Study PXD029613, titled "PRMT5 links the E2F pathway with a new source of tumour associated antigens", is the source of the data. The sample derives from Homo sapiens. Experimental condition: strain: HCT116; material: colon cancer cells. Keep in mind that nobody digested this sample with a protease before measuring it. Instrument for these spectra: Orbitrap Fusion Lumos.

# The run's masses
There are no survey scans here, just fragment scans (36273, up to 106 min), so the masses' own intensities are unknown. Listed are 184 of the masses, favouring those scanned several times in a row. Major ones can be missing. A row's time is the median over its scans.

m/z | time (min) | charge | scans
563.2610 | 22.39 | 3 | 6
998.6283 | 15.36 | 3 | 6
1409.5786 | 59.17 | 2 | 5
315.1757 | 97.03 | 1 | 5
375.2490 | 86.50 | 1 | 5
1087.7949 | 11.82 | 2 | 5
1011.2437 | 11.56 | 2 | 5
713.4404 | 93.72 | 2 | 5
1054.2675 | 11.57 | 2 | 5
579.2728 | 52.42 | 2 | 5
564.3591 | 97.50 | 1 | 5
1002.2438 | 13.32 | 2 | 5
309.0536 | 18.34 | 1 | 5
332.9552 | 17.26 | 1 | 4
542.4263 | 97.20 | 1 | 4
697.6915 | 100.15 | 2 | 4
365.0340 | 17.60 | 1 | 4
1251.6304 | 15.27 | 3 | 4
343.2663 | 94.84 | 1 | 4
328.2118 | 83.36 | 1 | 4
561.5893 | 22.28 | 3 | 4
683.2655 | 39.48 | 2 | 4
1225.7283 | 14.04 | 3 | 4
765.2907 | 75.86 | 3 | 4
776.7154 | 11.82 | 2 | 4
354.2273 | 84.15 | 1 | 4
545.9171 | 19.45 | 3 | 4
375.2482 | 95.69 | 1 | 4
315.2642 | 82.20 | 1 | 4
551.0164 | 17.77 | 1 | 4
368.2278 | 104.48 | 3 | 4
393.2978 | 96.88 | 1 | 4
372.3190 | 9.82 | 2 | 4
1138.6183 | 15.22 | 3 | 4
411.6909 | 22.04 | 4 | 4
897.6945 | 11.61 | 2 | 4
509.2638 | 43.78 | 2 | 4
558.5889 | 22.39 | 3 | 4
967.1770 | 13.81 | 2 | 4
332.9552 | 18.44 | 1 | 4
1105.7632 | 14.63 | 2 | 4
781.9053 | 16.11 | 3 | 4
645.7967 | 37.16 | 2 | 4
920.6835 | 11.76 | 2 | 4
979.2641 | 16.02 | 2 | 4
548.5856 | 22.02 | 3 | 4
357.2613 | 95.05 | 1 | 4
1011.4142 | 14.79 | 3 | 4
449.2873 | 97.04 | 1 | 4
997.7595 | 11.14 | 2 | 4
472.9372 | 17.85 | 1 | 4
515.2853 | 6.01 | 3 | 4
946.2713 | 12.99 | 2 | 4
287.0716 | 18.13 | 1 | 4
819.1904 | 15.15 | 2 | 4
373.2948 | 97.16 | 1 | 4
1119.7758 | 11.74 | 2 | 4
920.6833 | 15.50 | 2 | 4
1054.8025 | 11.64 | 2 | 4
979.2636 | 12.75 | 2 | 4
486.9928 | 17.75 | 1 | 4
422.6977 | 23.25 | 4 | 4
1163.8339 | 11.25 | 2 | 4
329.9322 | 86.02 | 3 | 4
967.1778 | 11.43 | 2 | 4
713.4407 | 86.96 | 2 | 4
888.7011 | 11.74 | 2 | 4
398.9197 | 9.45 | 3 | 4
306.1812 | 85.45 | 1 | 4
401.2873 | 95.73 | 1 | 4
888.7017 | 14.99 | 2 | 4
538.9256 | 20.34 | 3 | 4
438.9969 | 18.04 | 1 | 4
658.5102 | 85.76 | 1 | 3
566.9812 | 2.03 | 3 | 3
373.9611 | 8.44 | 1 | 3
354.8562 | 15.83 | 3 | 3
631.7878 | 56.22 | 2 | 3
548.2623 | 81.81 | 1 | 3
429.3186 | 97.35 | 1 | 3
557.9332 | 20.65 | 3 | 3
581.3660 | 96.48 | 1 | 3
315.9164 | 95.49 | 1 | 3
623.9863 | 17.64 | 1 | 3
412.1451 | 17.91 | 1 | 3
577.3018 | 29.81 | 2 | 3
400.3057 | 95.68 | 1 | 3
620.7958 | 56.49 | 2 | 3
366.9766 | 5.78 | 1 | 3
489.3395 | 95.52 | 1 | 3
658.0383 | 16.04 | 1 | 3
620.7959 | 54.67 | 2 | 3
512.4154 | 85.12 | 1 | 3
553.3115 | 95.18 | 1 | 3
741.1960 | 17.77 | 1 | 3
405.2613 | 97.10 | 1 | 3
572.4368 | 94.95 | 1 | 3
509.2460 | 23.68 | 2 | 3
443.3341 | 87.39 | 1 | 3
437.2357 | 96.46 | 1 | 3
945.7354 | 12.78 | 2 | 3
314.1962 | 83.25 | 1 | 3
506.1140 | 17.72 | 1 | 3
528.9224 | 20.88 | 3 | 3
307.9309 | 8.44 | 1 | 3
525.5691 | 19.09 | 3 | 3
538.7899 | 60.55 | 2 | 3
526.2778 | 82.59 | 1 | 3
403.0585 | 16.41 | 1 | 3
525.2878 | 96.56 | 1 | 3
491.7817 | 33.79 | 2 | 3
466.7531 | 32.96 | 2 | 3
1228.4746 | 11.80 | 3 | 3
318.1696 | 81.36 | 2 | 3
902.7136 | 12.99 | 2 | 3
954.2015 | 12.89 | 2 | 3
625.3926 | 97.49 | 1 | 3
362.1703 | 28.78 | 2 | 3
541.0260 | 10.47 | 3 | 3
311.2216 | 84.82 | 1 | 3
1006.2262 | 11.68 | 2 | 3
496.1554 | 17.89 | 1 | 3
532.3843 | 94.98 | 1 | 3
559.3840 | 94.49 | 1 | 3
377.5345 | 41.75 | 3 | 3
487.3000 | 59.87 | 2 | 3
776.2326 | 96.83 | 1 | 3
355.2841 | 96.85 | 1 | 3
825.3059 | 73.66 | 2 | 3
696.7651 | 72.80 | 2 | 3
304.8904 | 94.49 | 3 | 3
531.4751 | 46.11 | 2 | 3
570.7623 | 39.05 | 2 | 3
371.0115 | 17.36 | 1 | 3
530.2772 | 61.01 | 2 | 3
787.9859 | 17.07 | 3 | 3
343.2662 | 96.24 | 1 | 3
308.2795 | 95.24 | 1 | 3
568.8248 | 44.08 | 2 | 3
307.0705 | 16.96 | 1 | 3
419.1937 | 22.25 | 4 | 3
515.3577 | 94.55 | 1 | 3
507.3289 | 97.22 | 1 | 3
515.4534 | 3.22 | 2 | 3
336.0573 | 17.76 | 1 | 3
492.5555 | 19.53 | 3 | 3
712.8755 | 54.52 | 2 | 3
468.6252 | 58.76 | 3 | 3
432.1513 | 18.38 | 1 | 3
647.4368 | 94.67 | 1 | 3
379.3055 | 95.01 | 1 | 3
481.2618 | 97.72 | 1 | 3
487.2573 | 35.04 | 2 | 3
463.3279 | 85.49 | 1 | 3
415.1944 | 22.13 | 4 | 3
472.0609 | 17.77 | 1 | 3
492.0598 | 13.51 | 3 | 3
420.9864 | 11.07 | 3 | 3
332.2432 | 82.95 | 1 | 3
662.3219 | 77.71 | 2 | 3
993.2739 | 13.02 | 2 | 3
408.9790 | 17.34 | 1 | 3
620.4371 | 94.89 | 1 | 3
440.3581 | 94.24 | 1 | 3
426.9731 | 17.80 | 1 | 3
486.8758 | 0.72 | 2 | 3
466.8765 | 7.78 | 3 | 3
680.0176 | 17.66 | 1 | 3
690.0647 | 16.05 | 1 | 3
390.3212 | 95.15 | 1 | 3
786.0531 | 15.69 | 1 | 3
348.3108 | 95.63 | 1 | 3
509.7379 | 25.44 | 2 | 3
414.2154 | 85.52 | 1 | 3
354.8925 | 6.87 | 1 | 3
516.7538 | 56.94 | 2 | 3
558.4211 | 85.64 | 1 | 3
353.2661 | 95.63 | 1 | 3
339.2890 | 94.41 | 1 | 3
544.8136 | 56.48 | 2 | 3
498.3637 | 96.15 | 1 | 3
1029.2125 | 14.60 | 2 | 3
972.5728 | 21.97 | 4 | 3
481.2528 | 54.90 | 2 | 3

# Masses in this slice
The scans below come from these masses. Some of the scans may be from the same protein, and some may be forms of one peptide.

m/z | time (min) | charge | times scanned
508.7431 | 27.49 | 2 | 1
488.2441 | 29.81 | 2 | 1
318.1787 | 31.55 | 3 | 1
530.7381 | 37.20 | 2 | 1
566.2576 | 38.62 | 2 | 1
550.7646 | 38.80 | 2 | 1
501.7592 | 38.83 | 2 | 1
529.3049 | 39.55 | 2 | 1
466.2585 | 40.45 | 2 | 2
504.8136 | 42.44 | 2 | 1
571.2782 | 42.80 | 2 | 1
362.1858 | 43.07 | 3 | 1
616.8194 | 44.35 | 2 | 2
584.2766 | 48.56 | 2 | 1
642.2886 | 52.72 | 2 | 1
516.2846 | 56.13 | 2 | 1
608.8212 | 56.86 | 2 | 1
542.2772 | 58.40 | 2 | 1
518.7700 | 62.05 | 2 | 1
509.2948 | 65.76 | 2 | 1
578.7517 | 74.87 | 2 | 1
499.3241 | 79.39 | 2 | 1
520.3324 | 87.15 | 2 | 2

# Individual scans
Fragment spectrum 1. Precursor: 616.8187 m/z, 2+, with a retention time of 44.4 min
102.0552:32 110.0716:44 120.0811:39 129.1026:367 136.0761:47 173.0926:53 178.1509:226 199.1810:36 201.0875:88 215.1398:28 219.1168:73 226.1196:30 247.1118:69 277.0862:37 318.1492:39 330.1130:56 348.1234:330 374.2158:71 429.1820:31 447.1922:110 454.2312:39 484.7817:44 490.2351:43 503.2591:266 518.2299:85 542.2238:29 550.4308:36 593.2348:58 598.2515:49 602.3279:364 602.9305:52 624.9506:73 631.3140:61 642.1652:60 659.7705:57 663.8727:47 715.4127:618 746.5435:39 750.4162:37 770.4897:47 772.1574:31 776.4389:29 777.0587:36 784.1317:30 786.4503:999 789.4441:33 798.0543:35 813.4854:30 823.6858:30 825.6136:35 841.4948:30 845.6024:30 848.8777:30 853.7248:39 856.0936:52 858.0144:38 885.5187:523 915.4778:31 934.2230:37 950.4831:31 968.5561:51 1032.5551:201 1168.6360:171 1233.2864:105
Peak annotations:
  102.06 imm. E
  173.09 a2
  201.09 b2
  219.12 int(M[Oxidation]V-CO)
  247.11 int(M[Oxidation]V)
  277.09 int(EM[Oxidation])
  318.15 int(M[Oxidation]VA)
  330.11 b3-H2O
  348.12 b3
  374.22 y3
  429.18 b4-H2O
  447.19 b4
  454.23 b5-CH4SO
  490.24 a5
  503.26 y4
  518.23 b5
  602.33 y5
  631.31 b6
  715.41 y6
  786.45 y7
  885.52 y8
  968.56 y9-CH4SO
  1032.56 y9
What it could be:
#1 AEM[Oxidation]VALVEQRA (confidence 99%)

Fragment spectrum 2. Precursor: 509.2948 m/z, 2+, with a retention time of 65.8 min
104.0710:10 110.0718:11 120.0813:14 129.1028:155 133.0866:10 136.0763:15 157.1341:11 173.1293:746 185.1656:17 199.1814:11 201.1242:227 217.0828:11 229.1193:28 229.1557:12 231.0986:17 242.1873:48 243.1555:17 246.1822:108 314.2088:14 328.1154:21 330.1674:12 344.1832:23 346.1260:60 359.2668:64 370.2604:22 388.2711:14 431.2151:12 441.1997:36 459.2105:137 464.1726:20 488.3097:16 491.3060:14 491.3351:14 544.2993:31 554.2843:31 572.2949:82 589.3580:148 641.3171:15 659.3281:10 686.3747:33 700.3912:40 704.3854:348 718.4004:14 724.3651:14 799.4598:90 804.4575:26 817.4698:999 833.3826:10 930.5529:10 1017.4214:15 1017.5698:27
Peak annotations:
  173.13 a2
  201.12 b2
  217.08 int(DT)
  229.12 int(ID)
  229.16 y2-NH3
  231.10 int(TE)
  242.19 int(LK)
  246.18 y2
  314.21 b3
  328.12 int(DTE-H2O)
  330.17 int(IDT)
  344.18 y6-NH3^2+
  346.13 int(DTE)
  359.27 y3
  459.21 int(IDTE)
  488.31 y4
  589.36 y5
  641.32 b6-H2O
  659.33 b6
  686.37 y6-H2O
  704.39 y6
  799.46 y7-H2O
  817.47 y7
  930.55 y8
What it could be:
#1 SIIDTELKV (confidence 99%)

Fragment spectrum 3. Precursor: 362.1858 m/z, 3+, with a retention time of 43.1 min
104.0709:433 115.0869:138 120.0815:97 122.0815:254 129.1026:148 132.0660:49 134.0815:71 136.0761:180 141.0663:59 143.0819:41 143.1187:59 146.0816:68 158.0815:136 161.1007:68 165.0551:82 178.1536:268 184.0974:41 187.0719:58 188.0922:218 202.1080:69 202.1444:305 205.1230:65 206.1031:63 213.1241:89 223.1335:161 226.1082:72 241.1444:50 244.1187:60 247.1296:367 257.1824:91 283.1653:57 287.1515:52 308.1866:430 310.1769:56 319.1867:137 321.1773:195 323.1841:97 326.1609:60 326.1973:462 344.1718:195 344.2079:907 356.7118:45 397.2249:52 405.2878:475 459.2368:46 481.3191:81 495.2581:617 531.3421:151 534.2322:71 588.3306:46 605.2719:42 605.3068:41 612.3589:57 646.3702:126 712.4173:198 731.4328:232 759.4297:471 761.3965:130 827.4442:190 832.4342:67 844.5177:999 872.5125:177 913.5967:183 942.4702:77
Peak annotations:
  115.09 a2
  120.08 imm. F
  136.08 imm. Y
  143.08 b2
  310.18 y2
  356.71 y5^2+
  712.42 y5
  827.44 y6
  942.47 y7
What it could be:
#1 AADDFRVKY (confidence 90%)

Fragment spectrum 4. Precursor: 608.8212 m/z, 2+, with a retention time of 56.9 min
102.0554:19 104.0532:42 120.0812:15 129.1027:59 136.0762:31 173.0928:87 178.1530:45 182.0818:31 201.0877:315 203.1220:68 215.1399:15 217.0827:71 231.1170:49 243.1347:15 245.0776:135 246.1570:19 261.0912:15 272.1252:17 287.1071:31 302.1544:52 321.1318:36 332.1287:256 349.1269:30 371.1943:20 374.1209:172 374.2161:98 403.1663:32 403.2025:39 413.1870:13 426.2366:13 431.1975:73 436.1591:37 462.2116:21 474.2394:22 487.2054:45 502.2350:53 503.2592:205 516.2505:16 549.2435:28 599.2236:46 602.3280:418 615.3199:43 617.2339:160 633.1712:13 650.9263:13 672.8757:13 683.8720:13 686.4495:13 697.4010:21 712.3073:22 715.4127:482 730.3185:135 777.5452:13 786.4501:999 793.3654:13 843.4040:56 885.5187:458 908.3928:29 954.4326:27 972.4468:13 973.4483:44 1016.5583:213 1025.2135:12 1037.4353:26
Relative to scan 1, the neutral mass is about 16.00 Da lighter. Recurring here: scan 1's b2, y3, y4, y5, y6, y7 and y8. Shifted by that mass: scan 1's b3 to 332.13, b4 to 431.20, b5 to 502.24, b6 to 615.32, y9 to 1016.56.
Peak annotations:
  102.06 imm. E
  104.05 imm. M
  173.09 a2
  201.09 b2
  203.12 int(MV-CO)
  231.12 int(MV)
  246.16 y2
  261.09 int(EM)
  302.15 int(MVA)
  332.13 b3
  374.22 y3
  403.20 a4
  413.19 b4-H2O
  431.20 b4
  474.24 a5
  502.24 b5
  503.26 y4
  602.33 y5
  615.32 b6
  697.40 y6-H2O
  715.41 y6
  786.45 y7
  885.52 y8
  1016.56 y9
What it could be:
#1 AEMVALVEQRA (confidence 99%)

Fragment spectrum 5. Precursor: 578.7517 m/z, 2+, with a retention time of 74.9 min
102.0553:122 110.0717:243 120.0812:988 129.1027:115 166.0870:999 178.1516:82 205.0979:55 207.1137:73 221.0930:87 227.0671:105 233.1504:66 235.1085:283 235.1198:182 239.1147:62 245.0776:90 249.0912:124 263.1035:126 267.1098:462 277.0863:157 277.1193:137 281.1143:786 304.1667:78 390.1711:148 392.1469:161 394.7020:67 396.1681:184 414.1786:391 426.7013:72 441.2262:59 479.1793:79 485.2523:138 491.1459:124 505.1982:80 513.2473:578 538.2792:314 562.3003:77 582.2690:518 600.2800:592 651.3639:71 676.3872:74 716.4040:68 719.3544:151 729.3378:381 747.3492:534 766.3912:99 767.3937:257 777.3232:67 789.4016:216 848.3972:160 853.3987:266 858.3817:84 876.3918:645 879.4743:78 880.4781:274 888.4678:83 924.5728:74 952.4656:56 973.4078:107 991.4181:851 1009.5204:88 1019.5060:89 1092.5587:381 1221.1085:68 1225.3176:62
Peak annotations:
  102.06 imm. E
  110.07 imm. H
  120.08 imm. F
  166.09 y1
  207.11 int(SF-CO)
  227.07 int(ED-H2O)
  235.11 int(SF)
  239.11 a2
  245.08 int(ED)
  263.10 y2-H2O
  267.11 b2
  277.12 int(EF)
  281.11 y2
  392.15 y3-H2O
  396.17 b3-H2O
  414.18 b3
  479.18 int(SFED)
  485.25 a4
  513.25 b4
  582.27 b5-H2O
  600.28 b5
  719.35 a6
  729.34 b6-H2O
  747.35 b6
  848.40 a7
  858.38 b7-H2O
  876.39 b7
  973.41 b8-H2O
  991.42 b8
What it could be:
#1 HEFVSFEDF (confidence 99%)
Looks chimeric with: M[Oxidation]EIDIPHVW, 2+, precursor 578.28. Ions: y1 205.10, b2 277.09, y2 304.17, b3 390.17, y3 441.23, b4 505.20, y4 538.28, y5 651.36, y6 766.39, y7 879.47

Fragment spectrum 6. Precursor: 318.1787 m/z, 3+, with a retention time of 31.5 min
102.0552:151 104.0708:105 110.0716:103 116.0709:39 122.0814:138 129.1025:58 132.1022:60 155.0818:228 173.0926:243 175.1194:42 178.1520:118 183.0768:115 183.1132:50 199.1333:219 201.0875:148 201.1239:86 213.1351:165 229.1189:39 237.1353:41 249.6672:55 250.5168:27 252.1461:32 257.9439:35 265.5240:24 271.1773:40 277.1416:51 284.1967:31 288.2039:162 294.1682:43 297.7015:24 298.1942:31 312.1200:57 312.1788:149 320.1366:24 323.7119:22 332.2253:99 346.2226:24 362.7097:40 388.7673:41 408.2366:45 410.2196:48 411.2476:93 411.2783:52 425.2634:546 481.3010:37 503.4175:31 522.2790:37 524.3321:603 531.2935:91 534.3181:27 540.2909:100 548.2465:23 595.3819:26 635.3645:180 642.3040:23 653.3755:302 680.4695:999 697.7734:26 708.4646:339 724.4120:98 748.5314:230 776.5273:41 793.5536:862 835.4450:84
Peak annotations:
  102.06 imm. E
  110.07 imm. H
  132.10 y1
  201.12 a2
  213.14 y3^2+
  229.12 b2
  271.18 y2-NH3
  288.20 y2
  312.18 prec-H2O^3+
  362.71 y6^2+
  408.24 y3-NH3
  425.26 y3
  522.28 int(EVHR)
  524.33 y4
  635.36 y5-H2O
  653.38 y5
  724.41 y6
  835.45 y7-H2O
What it could be:
#1 VEAEVHRL (confidence 99%)

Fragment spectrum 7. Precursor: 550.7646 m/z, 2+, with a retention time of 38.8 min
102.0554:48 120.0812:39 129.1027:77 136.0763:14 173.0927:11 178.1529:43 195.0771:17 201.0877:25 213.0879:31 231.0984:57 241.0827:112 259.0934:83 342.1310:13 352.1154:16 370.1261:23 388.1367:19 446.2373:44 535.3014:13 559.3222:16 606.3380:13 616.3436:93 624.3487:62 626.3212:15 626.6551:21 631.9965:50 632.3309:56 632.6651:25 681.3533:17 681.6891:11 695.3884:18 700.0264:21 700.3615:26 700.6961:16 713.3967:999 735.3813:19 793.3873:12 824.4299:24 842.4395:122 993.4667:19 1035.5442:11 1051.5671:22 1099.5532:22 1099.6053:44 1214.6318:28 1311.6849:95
Peak annotations:
  102.06 a1
  201.09 y2-H2O
  231.10 a2
  241.08 b2-H2O
  259.09 b2
  370.13 b3-H2O
  388.14 b3
  446.24 y4
  559.32 y5
  616.34 y6
  624.35 int(PGLRAE)
  695.39 y7-H2O
  713.40 y7
  793.39 b7-H2O
  824.43 y8-H2O
  842.44 y8
  993.47 b9-H2O
What it could be:
#1 EEEPGLRAEA (confidence 99%)

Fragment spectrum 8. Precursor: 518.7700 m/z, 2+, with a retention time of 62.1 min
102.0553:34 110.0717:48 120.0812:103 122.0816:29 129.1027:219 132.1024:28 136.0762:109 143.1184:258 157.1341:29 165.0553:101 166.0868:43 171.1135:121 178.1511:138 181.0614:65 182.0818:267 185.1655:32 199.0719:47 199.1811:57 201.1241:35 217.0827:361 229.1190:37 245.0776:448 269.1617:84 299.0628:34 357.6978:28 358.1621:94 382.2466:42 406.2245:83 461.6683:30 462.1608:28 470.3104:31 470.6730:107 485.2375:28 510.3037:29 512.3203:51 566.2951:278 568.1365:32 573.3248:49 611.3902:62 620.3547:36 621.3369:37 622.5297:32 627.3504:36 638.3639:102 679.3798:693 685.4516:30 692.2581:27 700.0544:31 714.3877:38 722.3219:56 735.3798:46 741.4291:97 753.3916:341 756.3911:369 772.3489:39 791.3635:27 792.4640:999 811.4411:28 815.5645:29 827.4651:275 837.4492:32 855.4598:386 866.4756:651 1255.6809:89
Peak annotations:
  102.06 imm. E
  136.08 imm. Y
  182.08 y1
  201.12 int(EV-CO)
  217.08 a2
  229.12 int(EV)
  245.08 b2
  358.16 b3
  512.32 int(ELIR)
  566.30 y4
  627.35 b5
  679.38 y5
  756.39 b6
  792.46 y6
  827.47 a7
  837.45 b7-H2O
  855.46 b7
What it could be:
#1 DELIREVY (confidence 99%)

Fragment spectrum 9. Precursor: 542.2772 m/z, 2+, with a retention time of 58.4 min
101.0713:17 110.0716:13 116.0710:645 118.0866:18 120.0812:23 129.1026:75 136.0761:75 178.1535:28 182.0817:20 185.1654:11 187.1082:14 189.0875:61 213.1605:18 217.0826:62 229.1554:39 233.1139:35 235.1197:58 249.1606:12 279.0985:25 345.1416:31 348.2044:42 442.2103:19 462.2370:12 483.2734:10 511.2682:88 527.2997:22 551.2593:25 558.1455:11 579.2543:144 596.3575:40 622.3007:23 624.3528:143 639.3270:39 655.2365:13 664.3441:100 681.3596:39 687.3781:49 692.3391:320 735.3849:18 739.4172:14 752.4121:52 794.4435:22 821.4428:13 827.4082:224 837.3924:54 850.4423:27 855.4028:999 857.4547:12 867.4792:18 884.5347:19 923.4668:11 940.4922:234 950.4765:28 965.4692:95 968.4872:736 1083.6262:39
Peak annotations:
  101.07 imm. Q
  110.07 imm. H
  116.07 y1
  136.08 imm. Y
  189.09 a2
  217.08 b2
  229.16 y2
  235.12 int(PH)
  345.14 b3
  348.20 int(PHI)
  511.27 int(PHIY)
  527.30 int(HIYI)
  551.26 a5
  579.25 b5
  624.35 int(PHIYI)
  664.34 a6
  692.34 b6
  739.42 y6
  827.41 a7
  837.39 b7-H2O
  850.44 y7-NH3
  855.40 b7
  867.48 y7
  940.49 a8
  950.48 b8-H2O
  968.49 b8
What it could be:
#1 SEQPHIYIP (confidence 99%)

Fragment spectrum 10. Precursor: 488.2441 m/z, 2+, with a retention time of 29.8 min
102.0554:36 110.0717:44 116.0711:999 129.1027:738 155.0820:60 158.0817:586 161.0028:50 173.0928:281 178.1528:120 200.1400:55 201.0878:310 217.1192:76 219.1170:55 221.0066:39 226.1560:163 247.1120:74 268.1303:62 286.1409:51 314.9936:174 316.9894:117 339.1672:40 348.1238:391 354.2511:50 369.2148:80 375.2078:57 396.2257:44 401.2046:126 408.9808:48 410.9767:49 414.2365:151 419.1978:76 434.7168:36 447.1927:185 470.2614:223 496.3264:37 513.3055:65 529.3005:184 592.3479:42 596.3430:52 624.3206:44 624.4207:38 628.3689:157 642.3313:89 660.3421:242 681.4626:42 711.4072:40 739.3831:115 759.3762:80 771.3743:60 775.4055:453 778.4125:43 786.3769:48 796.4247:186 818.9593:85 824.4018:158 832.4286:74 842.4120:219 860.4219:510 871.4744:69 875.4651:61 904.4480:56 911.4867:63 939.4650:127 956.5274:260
Peak annotations:
  102.06 imm. E
  116.07 y1
  173.09 a2
  201.09 b2
  217.12 y2
  219.12 int(M[Oxidation]V-CO)
  226.16 int(KP)
  247.11 int(M[Oxidation]V)
  286.14 y3-H2O
  348.12 b3
  375.21 int(M[Oxidation]VK)
  401.20 y4
  414.24 int(KPST)
  419.20 a4
  447.19 b4
  529.30 y5
  628.37 y6
  711.41 y7-CH4SO
  759.38 b7
  775.41 y7
  796.42 b8-CH4SO
  832.43 a8
  842.41 b8-H2O
  860.42 b8
  904.45 y8
What it could be:
#1 AEM[Oxidation]VKPSTP (confidence 99%)

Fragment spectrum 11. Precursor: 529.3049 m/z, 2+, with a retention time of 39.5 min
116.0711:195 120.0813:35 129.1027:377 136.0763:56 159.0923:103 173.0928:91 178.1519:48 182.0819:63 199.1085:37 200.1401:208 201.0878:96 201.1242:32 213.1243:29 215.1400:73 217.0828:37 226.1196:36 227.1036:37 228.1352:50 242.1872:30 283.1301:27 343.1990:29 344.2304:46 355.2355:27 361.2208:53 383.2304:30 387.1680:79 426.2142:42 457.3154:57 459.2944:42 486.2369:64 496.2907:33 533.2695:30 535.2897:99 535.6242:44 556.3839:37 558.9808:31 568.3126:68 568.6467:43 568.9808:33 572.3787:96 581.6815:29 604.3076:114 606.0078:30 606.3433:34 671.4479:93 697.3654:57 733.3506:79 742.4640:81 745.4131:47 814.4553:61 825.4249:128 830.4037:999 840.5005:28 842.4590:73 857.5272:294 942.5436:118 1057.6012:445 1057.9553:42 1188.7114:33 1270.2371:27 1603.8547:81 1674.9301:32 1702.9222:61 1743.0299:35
Peak annotations:
  116.07 y1
  159.09 imm. W
  173.09 a2
  201.09 b2
  344.23 int(KSK)
  387.17 b3
  457.32 int(IKSK)
  459.29 y4
  486.24 b4
  572.38 y5
  671.45 y6
  814.46 b7
  840.50 y7-NH3
  857.53 y7
  942.54 b8
  1057.60 prec
What it could be:
#1 AEWVIKSKP (confidence 99%)

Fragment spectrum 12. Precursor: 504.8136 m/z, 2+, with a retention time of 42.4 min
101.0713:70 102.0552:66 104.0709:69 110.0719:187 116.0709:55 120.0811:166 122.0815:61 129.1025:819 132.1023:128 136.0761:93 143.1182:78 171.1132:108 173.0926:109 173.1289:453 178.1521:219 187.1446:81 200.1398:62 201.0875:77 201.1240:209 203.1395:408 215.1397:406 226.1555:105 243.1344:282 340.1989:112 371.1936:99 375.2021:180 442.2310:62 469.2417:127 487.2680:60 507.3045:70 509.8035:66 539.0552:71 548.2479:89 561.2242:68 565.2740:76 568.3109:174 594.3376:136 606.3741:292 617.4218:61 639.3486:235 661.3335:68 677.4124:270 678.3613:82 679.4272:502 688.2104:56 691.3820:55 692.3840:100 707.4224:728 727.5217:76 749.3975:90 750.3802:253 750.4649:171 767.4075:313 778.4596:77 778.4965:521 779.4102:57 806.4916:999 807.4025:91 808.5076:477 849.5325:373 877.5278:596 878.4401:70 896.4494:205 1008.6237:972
Peak annotations:
  110.07 imm. H
  132.10 y1
  173.13 a2
  201.12 b2
  203.14 y2
  594.34 b6
  679.43 a7
  707.42 b7
  778.50 a8
  806.49 b8
  808.51 y8
  849.53 a9
  877.53 b9
  1008.62 prec
What it could be:
#1 SLAKHGIVAL (confidence 90%)

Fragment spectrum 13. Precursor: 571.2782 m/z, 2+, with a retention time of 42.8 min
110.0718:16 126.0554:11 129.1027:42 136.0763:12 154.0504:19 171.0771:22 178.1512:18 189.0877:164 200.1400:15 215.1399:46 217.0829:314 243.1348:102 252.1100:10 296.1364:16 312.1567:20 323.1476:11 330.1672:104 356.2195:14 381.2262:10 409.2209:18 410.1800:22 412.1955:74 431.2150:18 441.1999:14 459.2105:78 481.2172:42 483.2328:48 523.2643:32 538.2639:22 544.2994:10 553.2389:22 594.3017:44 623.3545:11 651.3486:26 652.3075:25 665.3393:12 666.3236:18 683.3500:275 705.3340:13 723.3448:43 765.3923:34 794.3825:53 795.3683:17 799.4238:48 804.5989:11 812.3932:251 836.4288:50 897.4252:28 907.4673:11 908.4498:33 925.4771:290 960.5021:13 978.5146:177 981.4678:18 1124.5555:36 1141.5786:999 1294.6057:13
Peak annotations:
  110.07 imm. H
  189.09 a2
  215.14 int(EL-CO)
  217.08 b2
  243.13 int(EL)
  252.11 int(HN)
  296.14 int(SAH)
  312.16 b3-H2O
  323.15 int(AHN)
  330.17 b3
  356.22 int(LEL)
  409.22 int(LSAH)
  410.18 int(SAHN)
  412.20 y4
  431.22 a4
  441.20 b4-H2O
  459.21 b4
  483.23 y5
  553.24 y6-NH3
  665.34 y7-H2O
  666.32 y7-NH3
  683.35 y7
  794.38 y8-H2O
  795.37 y8-NH3
  812.39 y8
  907.47 y9-H2O
  908.45 y9-NH3
  925.48 y9
  981.47 b9
What it could be:
#1 SELELSAHNAA (confidence 99%)

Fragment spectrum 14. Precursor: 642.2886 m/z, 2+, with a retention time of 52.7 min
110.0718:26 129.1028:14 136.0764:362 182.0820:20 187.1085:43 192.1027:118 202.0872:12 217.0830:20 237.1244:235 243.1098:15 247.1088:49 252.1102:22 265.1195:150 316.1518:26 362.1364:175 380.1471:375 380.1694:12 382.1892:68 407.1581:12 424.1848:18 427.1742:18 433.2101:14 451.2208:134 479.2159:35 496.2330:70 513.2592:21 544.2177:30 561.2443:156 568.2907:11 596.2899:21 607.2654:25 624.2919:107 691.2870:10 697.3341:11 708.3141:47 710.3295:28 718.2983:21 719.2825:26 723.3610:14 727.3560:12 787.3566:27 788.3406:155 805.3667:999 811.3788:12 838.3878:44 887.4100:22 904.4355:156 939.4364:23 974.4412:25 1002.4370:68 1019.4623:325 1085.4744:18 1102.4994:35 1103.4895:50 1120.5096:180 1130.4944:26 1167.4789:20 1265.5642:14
Peak annotations:
  110.07 imm. H
  136.08 imm. Y
  182.08 y1
  217.08 int(TD)
  237.12 a2
  243.11 int(NQ)
  247.11 b2-H2O
  252.11 int(HN)
  265.12 b2
  316.15 int(TDV)
  362.14 b3-H2O
  380.15 b3
  380.17 int(HNQ)
  382.19 int(PFH)
  407.16 y3-NH3
  424.18 y3
  451.22 a4
  479.22 b4
  496.23 int(PFHN)
  544.22 y4-NH3
  561.24 y4
  624.29 int(PFHNQ)
  691.29 y5-NH3
  708.31 y5
  788.34 y6-NH3
  805.37 y6
  887.41 y7-NH3
  904.44 y7
  974.44 b8
  1002.44 y8-NH3
  1019.46 y8
  1085.47 b9-NH3
  1102.50 b9
  1103.49 y9-NH3
  1120.51 y9
What it could be:
#1 YTDVPFHNQY (confidence 99%)

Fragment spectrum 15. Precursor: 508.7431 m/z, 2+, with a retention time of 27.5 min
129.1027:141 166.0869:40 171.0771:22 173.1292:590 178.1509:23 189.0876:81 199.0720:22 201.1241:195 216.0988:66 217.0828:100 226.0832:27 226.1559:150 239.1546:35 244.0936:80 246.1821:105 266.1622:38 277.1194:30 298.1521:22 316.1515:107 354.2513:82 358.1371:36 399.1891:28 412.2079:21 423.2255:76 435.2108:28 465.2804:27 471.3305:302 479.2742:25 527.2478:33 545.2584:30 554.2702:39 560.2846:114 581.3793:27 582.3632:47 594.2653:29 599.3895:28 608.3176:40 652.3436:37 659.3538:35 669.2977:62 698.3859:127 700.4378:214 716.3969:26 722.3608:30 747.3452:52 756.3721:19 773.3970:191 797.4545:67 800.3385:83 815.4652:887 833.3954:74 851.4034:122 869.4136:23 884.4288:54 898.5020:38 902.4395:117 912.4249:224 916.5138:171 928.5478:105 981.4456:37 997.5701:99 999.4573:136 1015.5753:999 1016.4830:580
Peak annotations:
  166.09 y1
  216.10 a2
  226.08 b2-H2O
  244.09 b2
  277.12 y2-H2O
  358.14 b3
  423.23 y3
  560.28 y4
  594.27 b5
  659.35 y5
  722.36 b6
  756.37 y6-NH3
  773.40 y6
  833.40 b7-H2O
  851.40 b7
  884.43 y7-H2O
  902.44 y7
  1016.48 prec
What it could be:
#1 NENVHKEF (confidence 99%)
Looks chimeric with: SLDTQPKKV, 2+, precursor 508.29. Ions: b2 201.12, y2 246.18, b3 316.15, y4 471.33, b5 545.26, y5 599.39, y6 700.44, y7 815.47, b8 898.50, y8 928.55

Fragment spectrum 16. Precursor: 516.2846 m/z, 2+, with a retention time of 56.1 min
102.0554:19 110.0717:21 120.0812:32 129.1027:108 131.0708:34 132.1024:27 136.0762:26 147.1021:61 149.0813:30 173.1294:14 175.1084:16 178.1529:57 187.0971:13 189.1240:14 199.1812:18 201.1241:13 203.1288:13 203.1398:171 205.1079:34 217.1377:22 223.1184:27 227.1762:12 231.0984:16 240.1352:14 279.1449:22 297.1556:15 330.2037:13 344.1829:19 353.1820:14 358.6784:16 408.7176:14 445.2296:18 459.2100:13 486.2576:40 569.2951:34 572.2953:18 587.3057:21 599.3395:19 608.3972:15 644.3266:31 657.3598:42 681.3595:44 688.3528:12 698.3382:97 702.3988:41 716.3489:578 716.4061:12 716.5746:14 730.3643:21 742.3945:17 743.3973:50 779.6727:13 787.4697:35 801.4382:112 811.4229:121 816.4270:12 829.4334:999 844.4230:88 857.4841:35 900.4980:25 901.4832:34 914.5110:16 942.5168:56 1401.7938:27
Peak annotations:
  102.06 imm. E
  173.13 int(VT-CO)
  199.18 int(LL-CO)
  201.12 int(VT)
  203.14 y2
  227.18 int(LL)
  231.10 int(TE)
  240.14 b2-H2O
  344.18 int(TEL)
  358.68 b6^2+
  459.21 int(EEVT)
  486.26 b4
  569.30 b5-H2O
  587.31 b5
  688.35 a6
  698.34 b6-H2O
  716.35 b6
  801.44 a7
  811.42 b7-H2O
  829.43 b7
  942.52 b8
What it could be:
#1 KEEVTELLA (confidence 99%)

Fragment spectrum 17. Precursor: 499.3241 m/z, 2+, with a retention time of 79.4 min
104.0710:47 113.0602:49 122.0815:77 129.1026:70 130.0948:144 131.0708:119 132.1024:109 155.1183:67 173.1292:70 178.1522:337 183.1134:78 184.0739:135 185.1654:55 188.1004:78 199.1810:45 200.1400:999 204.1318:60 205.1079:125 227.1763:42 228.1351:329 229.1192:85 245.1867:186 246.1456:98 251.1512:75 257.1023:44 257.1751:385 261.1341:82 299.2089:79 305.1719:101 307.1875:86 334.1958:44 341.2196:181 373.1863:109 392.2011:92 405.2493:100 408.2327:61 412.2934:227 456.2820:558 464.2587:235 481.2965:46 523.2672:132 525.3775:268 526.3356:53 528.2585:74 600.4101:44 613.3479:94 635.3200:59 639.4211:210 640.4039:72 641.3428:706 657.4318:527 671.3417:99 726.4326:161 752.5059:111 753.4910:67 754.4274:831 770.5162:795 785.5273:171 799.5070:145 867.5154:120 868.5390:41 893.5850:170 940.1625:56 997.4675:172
Peak annotations:
  132.10 y1
  200.14 a2
  228.14 b2
  229.12 y2-NH3
  246.15 y2
  299.21 int(LGK)
  341.22 b3
  412.29 int(LLGK)
  526.34 b5
  600.41 y5
  639.42 b6
  640.40 y6-NH3
  657.43 y6
  752.51 b7
  753.49 y7-NH3
  770.52 y7
What it could be:
#1 NLLGKLINI (confidence 99%)

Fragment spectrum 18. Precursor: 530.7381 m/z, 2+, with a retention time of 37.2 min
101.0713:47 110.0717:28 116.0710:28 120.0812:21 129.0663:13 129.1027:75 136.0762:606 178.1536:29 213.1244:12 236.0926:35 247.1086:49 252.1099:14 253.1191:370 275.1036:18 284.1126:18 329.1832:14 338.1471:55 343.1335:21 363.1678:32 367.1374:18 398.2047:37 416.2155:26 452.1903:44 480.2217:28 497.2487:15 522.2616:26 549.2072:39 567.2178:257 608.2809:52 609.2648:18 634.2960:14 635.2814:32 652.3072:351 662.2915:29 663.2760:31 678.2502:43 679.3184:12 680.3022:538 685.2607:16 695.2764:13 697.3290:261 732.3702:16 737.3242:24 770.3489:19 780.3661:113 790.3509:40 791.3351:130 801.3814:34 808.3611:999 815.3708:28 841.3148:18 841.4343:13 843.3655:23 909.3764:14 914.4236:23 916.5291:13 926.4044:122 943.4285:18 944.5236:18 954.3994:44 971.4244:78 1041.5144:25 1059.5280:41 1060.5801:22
Peak annotations:
  101.07 imm. Q
  110.07 imm. H
  136.08 imm. Y
  252.11 int(HN)
  253.12 y2
  275.10 b5-H2O^2+
  284.11 b5^2+
  338.15 b3
  363.17 y3-H2O
  367.14 int(HND)
  452.19 b4
  480.22 int(HNDL)
  549.21 b5-H2O
  567.22 b5
  652.31 a6
  662.29 b6-H2O
  663.28 b6-NH3
  680.30 b6
  780.37 a7
  790.35 b7-H2O
  791.34 b7-NH3
  808.36 b7
  843.37 y7-NH3
  943.43 a8
  954.40 b8-NH3
  971.42 b8
What it could be:
#1 AEHNDLQYA (confidence 99%)

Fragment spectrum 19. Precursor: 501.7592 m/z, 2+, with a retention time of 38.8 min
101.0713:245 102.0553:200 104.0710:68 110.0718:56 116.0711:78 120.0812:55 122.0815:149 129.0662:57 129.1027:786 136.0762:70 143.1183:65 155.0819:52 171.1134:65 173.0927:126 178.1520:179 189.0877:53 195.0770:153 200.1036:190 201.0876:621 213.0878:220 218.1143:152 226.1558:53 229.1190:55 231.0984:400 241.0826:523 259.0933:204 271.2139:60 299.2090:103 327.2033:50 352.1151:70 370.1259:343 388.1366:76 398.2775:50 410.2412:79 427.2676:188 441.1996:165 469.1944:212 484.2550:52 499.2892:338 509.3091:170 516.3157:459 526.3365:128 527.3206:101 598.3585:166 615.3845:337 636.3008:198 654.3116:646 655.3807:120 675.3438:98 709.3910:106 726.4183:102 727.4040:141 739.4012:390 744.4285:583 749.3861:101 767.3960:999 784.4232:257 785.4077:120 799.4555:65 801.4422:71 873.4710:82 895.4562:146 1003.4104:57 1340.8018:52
Peak annotations:
  101.07 imm. Q
  102.06 a1
  143.12 int(GL-CO)
  171.11 int(GL)
  200.10 y2-H2O
  201.09 y2-NH3
  218.11 y2
  229.12 int(EV)
  231.10 a2
  241.08 b2-H2O
  259.09 b2
  299.21 int(KGL)
  370.13 b3-H2O
  388.14 b3
  398.28 int(VKGL)
  427.27 int(KGLQ)
  469.19 b4-H2O
  499.29 y5-NH3
  516.32 y5
  598.36 y6-NH3
  615.38 y6
  654.31 b6-H2O
  726.42 y7-H2O
  727.40 y7-NH3
  744.43 y7
  767.40 b7-H2O
  785.41 b7
  873.47 y8
  895.46 b8-H2O
What it could be:
#1 EEEVKGLQA (confidence 99%)

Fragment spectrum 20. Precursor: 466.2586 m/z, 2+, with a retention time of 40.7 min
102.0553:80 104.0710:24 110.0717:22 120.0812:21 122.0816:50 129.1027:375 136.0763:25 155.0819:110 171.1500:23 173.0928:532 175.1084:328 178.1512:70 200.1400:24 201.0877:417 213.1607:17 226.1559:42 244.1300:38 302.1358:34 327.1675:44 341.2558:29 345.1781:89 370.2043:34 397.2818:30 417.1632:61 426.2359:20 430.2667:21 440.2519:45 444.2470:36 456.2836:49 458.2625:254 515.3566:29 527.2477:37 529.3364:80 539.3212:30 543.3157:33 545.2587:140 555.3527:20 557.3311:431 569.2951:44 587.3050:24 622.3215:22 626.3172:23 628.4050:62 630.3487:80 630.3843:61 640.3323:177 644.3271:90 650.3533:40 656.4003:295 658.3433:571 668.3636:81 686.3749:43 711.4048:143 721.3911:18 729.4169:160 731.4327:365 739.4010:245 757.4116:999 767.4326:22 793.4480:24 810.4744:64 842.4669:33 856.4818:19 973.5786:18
Peak annotations:
  102.06 imm. E
  173.09 a2
  175.11 y2
  201.09 b2
  213.16 int(IV)
  244.13 int(DK)
  302.14 b3
  327.17 int(TDK-H2O)
  341.26 int(KIV)
  345.18 int(TDK)
  370.20 b7-H2O^2+
  417.16 b4
  456.28 int(DKIV)
  458.26 int(TDKI)
  515.36 y5
  527.25 b5-H2O
  545.26 b5
  630.35 a6
  630.38 y6
  640.33 b6-H2O
  658.34 b6
  729.42 a7
  731.43 y7
  739.40 b7-H2O
  757.41 b7
  842.47 y8-H2O
  856.48 b8
What it could be:
#1 AETDKIVVG (confidence 99%)

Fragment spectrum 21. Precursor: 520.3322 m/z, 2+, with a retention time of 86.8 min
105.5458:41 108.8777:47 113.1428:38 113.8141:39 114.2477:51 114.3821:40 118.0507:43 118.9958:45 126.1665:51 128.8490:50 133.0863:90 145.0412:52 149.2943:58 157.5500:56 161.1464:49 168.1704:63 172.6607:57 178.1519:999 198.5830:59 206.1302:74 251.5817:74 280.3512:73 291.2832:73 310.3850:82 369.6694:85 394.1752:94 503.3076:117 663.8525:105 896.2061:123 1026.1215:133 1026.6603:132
Peak annotations: -
What it could be: unknown

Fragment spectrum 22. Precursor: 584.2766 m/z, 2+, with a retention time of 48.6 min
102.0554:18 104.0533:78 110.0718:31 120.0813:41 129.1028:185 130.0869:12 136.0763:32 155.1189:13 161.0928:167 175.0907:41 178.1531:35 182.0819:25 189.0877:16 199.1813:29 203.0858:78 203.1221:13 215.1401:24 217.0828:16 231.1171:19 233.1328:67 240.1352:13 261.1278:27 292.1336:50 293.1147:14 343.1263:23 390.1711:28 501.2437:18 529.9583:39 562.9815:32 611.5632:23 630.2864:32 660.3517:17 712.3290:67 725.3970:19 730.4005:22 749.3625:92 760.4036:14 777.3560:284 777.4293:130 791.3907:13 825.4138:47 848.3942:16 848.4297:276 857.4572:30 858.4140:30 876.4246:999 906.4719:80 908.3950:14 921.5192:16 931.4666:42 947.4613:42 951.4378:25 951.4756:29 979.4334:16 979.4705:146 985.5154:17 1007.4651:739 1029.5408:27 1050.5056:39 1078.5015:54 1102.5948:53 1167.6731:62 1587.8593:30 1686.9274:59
Peak annotations:
  102.06 imm. E
  104.05 imm. M
  120.08 imm. F
  161.09 y2
  175.09 int(MA-CO)
  189.09 a2
  203.09 int(MA)
  203.12 int(VM-CO)
  217.08 b2
  231.12 int(VM)
  292.13 y3
  501.24 b4
  630.29 b5
  749.36 a6
  777.36 b6
  848.43 a7
  858.41 b7-H2O
  876.42 b7
  951.48 y8
  979.47 a8
  1007.47 b8
  1050.51 a9
  1078.50 b9
What it could be:
#1 SEQREFVMAA (confidence 99%)
Looks chimeric with: M[Oxidation]IEPRTLQY, 2+, precursor 583.80. Ions: y1 182.08, b2 261.13, b3 390.17, y6 777.43, b7 857.46, y7 906.47, b8 985.52

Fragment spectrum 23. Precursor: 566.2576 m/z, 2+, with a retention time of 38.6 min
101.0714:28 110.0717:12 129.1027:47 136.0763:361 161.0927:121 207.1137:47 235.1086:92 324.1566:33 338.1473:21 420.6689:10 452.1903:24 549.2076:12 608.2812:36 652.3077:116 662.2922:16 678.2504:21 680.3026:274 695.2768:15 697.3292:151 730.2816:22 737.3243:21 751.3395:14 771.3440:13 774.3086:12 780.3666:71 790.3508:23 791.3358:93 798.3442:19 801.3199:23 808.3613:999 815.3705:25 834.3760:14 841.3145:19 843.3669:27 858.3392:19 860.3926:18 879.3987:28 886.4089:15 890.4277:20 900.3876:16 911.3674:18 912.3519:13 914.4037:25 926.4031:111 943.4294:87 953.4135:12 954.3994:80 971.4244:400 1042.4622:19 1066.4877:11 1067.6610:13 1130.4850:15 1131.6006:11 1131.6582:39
Compared with scan 18, this peptide measures about 71.04 Da heavier. Shared peaks include that scan's b3, b4, b6, b7 and b8. Moved by the same mass: scan 18's y2 to 324.16 (y3 here).
Peak annotations:
  101.07 imm. Q
  110.07 imm. H
  136.08 imm. Y
  161.09 y2
  207.11 int(YA-CO)
  235.11 int(YA)
  324.16 y3
  338.15 b3
  452.19 b4
  549.21 b5-H2O
  652.31 a6
  662.29 b6-H2O
  680.30 b6
  780.37 a7
  790.35 b7-H2O
  791.34 b7-NH3
  808.36 b7
  914.40 y8-NH3
  943.43 a8
  953.41 b8-H2O
  954.40 b8-NH3
  971.42 b8
  1042.46 b9
What it could be:
#1 AEHNDLQYAA (confidence 99%)

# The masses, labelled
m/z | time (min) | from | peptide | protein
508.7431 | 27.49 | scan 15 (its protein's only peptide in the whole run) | NENVHKEF | FXR2 (rests on one peptide)
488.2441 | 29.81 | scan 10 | AEM[Oxidation]VKPSTP | SMG9
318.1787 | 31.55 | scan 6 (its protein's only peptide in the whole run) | VEAEVHRL | PRKAG1 (rests on one peptide)
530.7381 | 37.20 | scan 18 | AEHNDLQYA | EIF2S3 (or a close relative)
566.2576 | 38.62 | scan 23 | AEHNDLQYAA | EIF2S3 (or a close relative)
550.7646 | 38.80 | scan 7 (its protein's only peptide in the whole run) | EEEPGLRAEA | PPL (rests on one peptide)
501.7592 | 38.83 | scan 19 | EEEVKGLQA | KRT18 (or a close relative)
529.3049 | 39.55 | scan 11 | AEWVIKSKP | ARHGAP18
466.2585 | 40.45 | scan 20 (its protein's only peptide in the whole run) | AETDKIVVG | NUMB (rests on one peptide)
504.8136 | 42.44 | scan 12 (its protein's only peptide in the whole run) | SLAKHGIVAL | CCT6B (rests on one peptide)
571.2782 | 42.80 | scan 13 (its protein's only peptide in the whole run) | SELELSAHNAA | APBB1 (rests on one peptide)
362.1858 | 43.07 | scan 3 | AADDFRVKY | KRT18 (or a close relative)
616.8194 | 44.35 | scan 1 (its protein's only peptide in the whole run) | AEM[Oxidation]VALVEQRA | FBXO46 (rests on one peptide)
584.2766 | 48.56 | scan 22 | SEQREFVMAA | ARHGAP18
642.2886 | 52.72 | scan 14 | YTDVPFHNQY | OLFM2
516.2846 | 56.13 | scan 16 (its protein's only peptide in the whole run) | KEEVTELLA | POLR2E (rests on one peptide)
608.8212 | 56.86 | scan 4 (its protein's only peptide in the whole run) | AEMVALVEQRA | FBXO46 (rests on one peptide)
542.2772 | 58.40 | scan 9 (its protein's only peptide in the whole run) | SEQPHIYIP | ZNF185 (rests on one peptide)
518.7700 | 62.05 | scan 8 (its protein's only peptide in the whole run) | DELIREVY | EPC1 (rests on one peptide)
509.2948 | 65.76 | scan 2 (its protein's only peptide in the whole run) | SIIDTELKV | TRIP13 (rests on one peptide)
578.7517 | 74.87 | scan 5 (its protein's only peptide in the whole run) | HEFVSFEDF | UBR1 (rests on one peptide)
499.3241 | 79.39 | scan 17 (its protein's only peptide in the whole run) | NLLGKLINI | TMCC1 (rests on one peptide)
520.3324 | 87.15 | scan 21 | unknown | -

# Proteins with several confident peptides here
- Scans 3 and 19: 2 peptides of Keratin, type I cytoskeletal 18 (KRT18, P05783). These scans cover residues 160-168 and 218-226 of its 430 residues.
- Scans 11 and 22: 2 peptides of Rho GTPase-activating protein 18 (ARHGAP18, Q8N392). These scans cover residues 497-506 and 654-662 of its 663 residues.
- Scans 18 and 23: 2 peptides of Eukaryotic translation initiation factor 2 subunit 3 (EIF2S3, P41091). These scans cover residues 323-332 of its 472 residues. Each could also come from a close relative.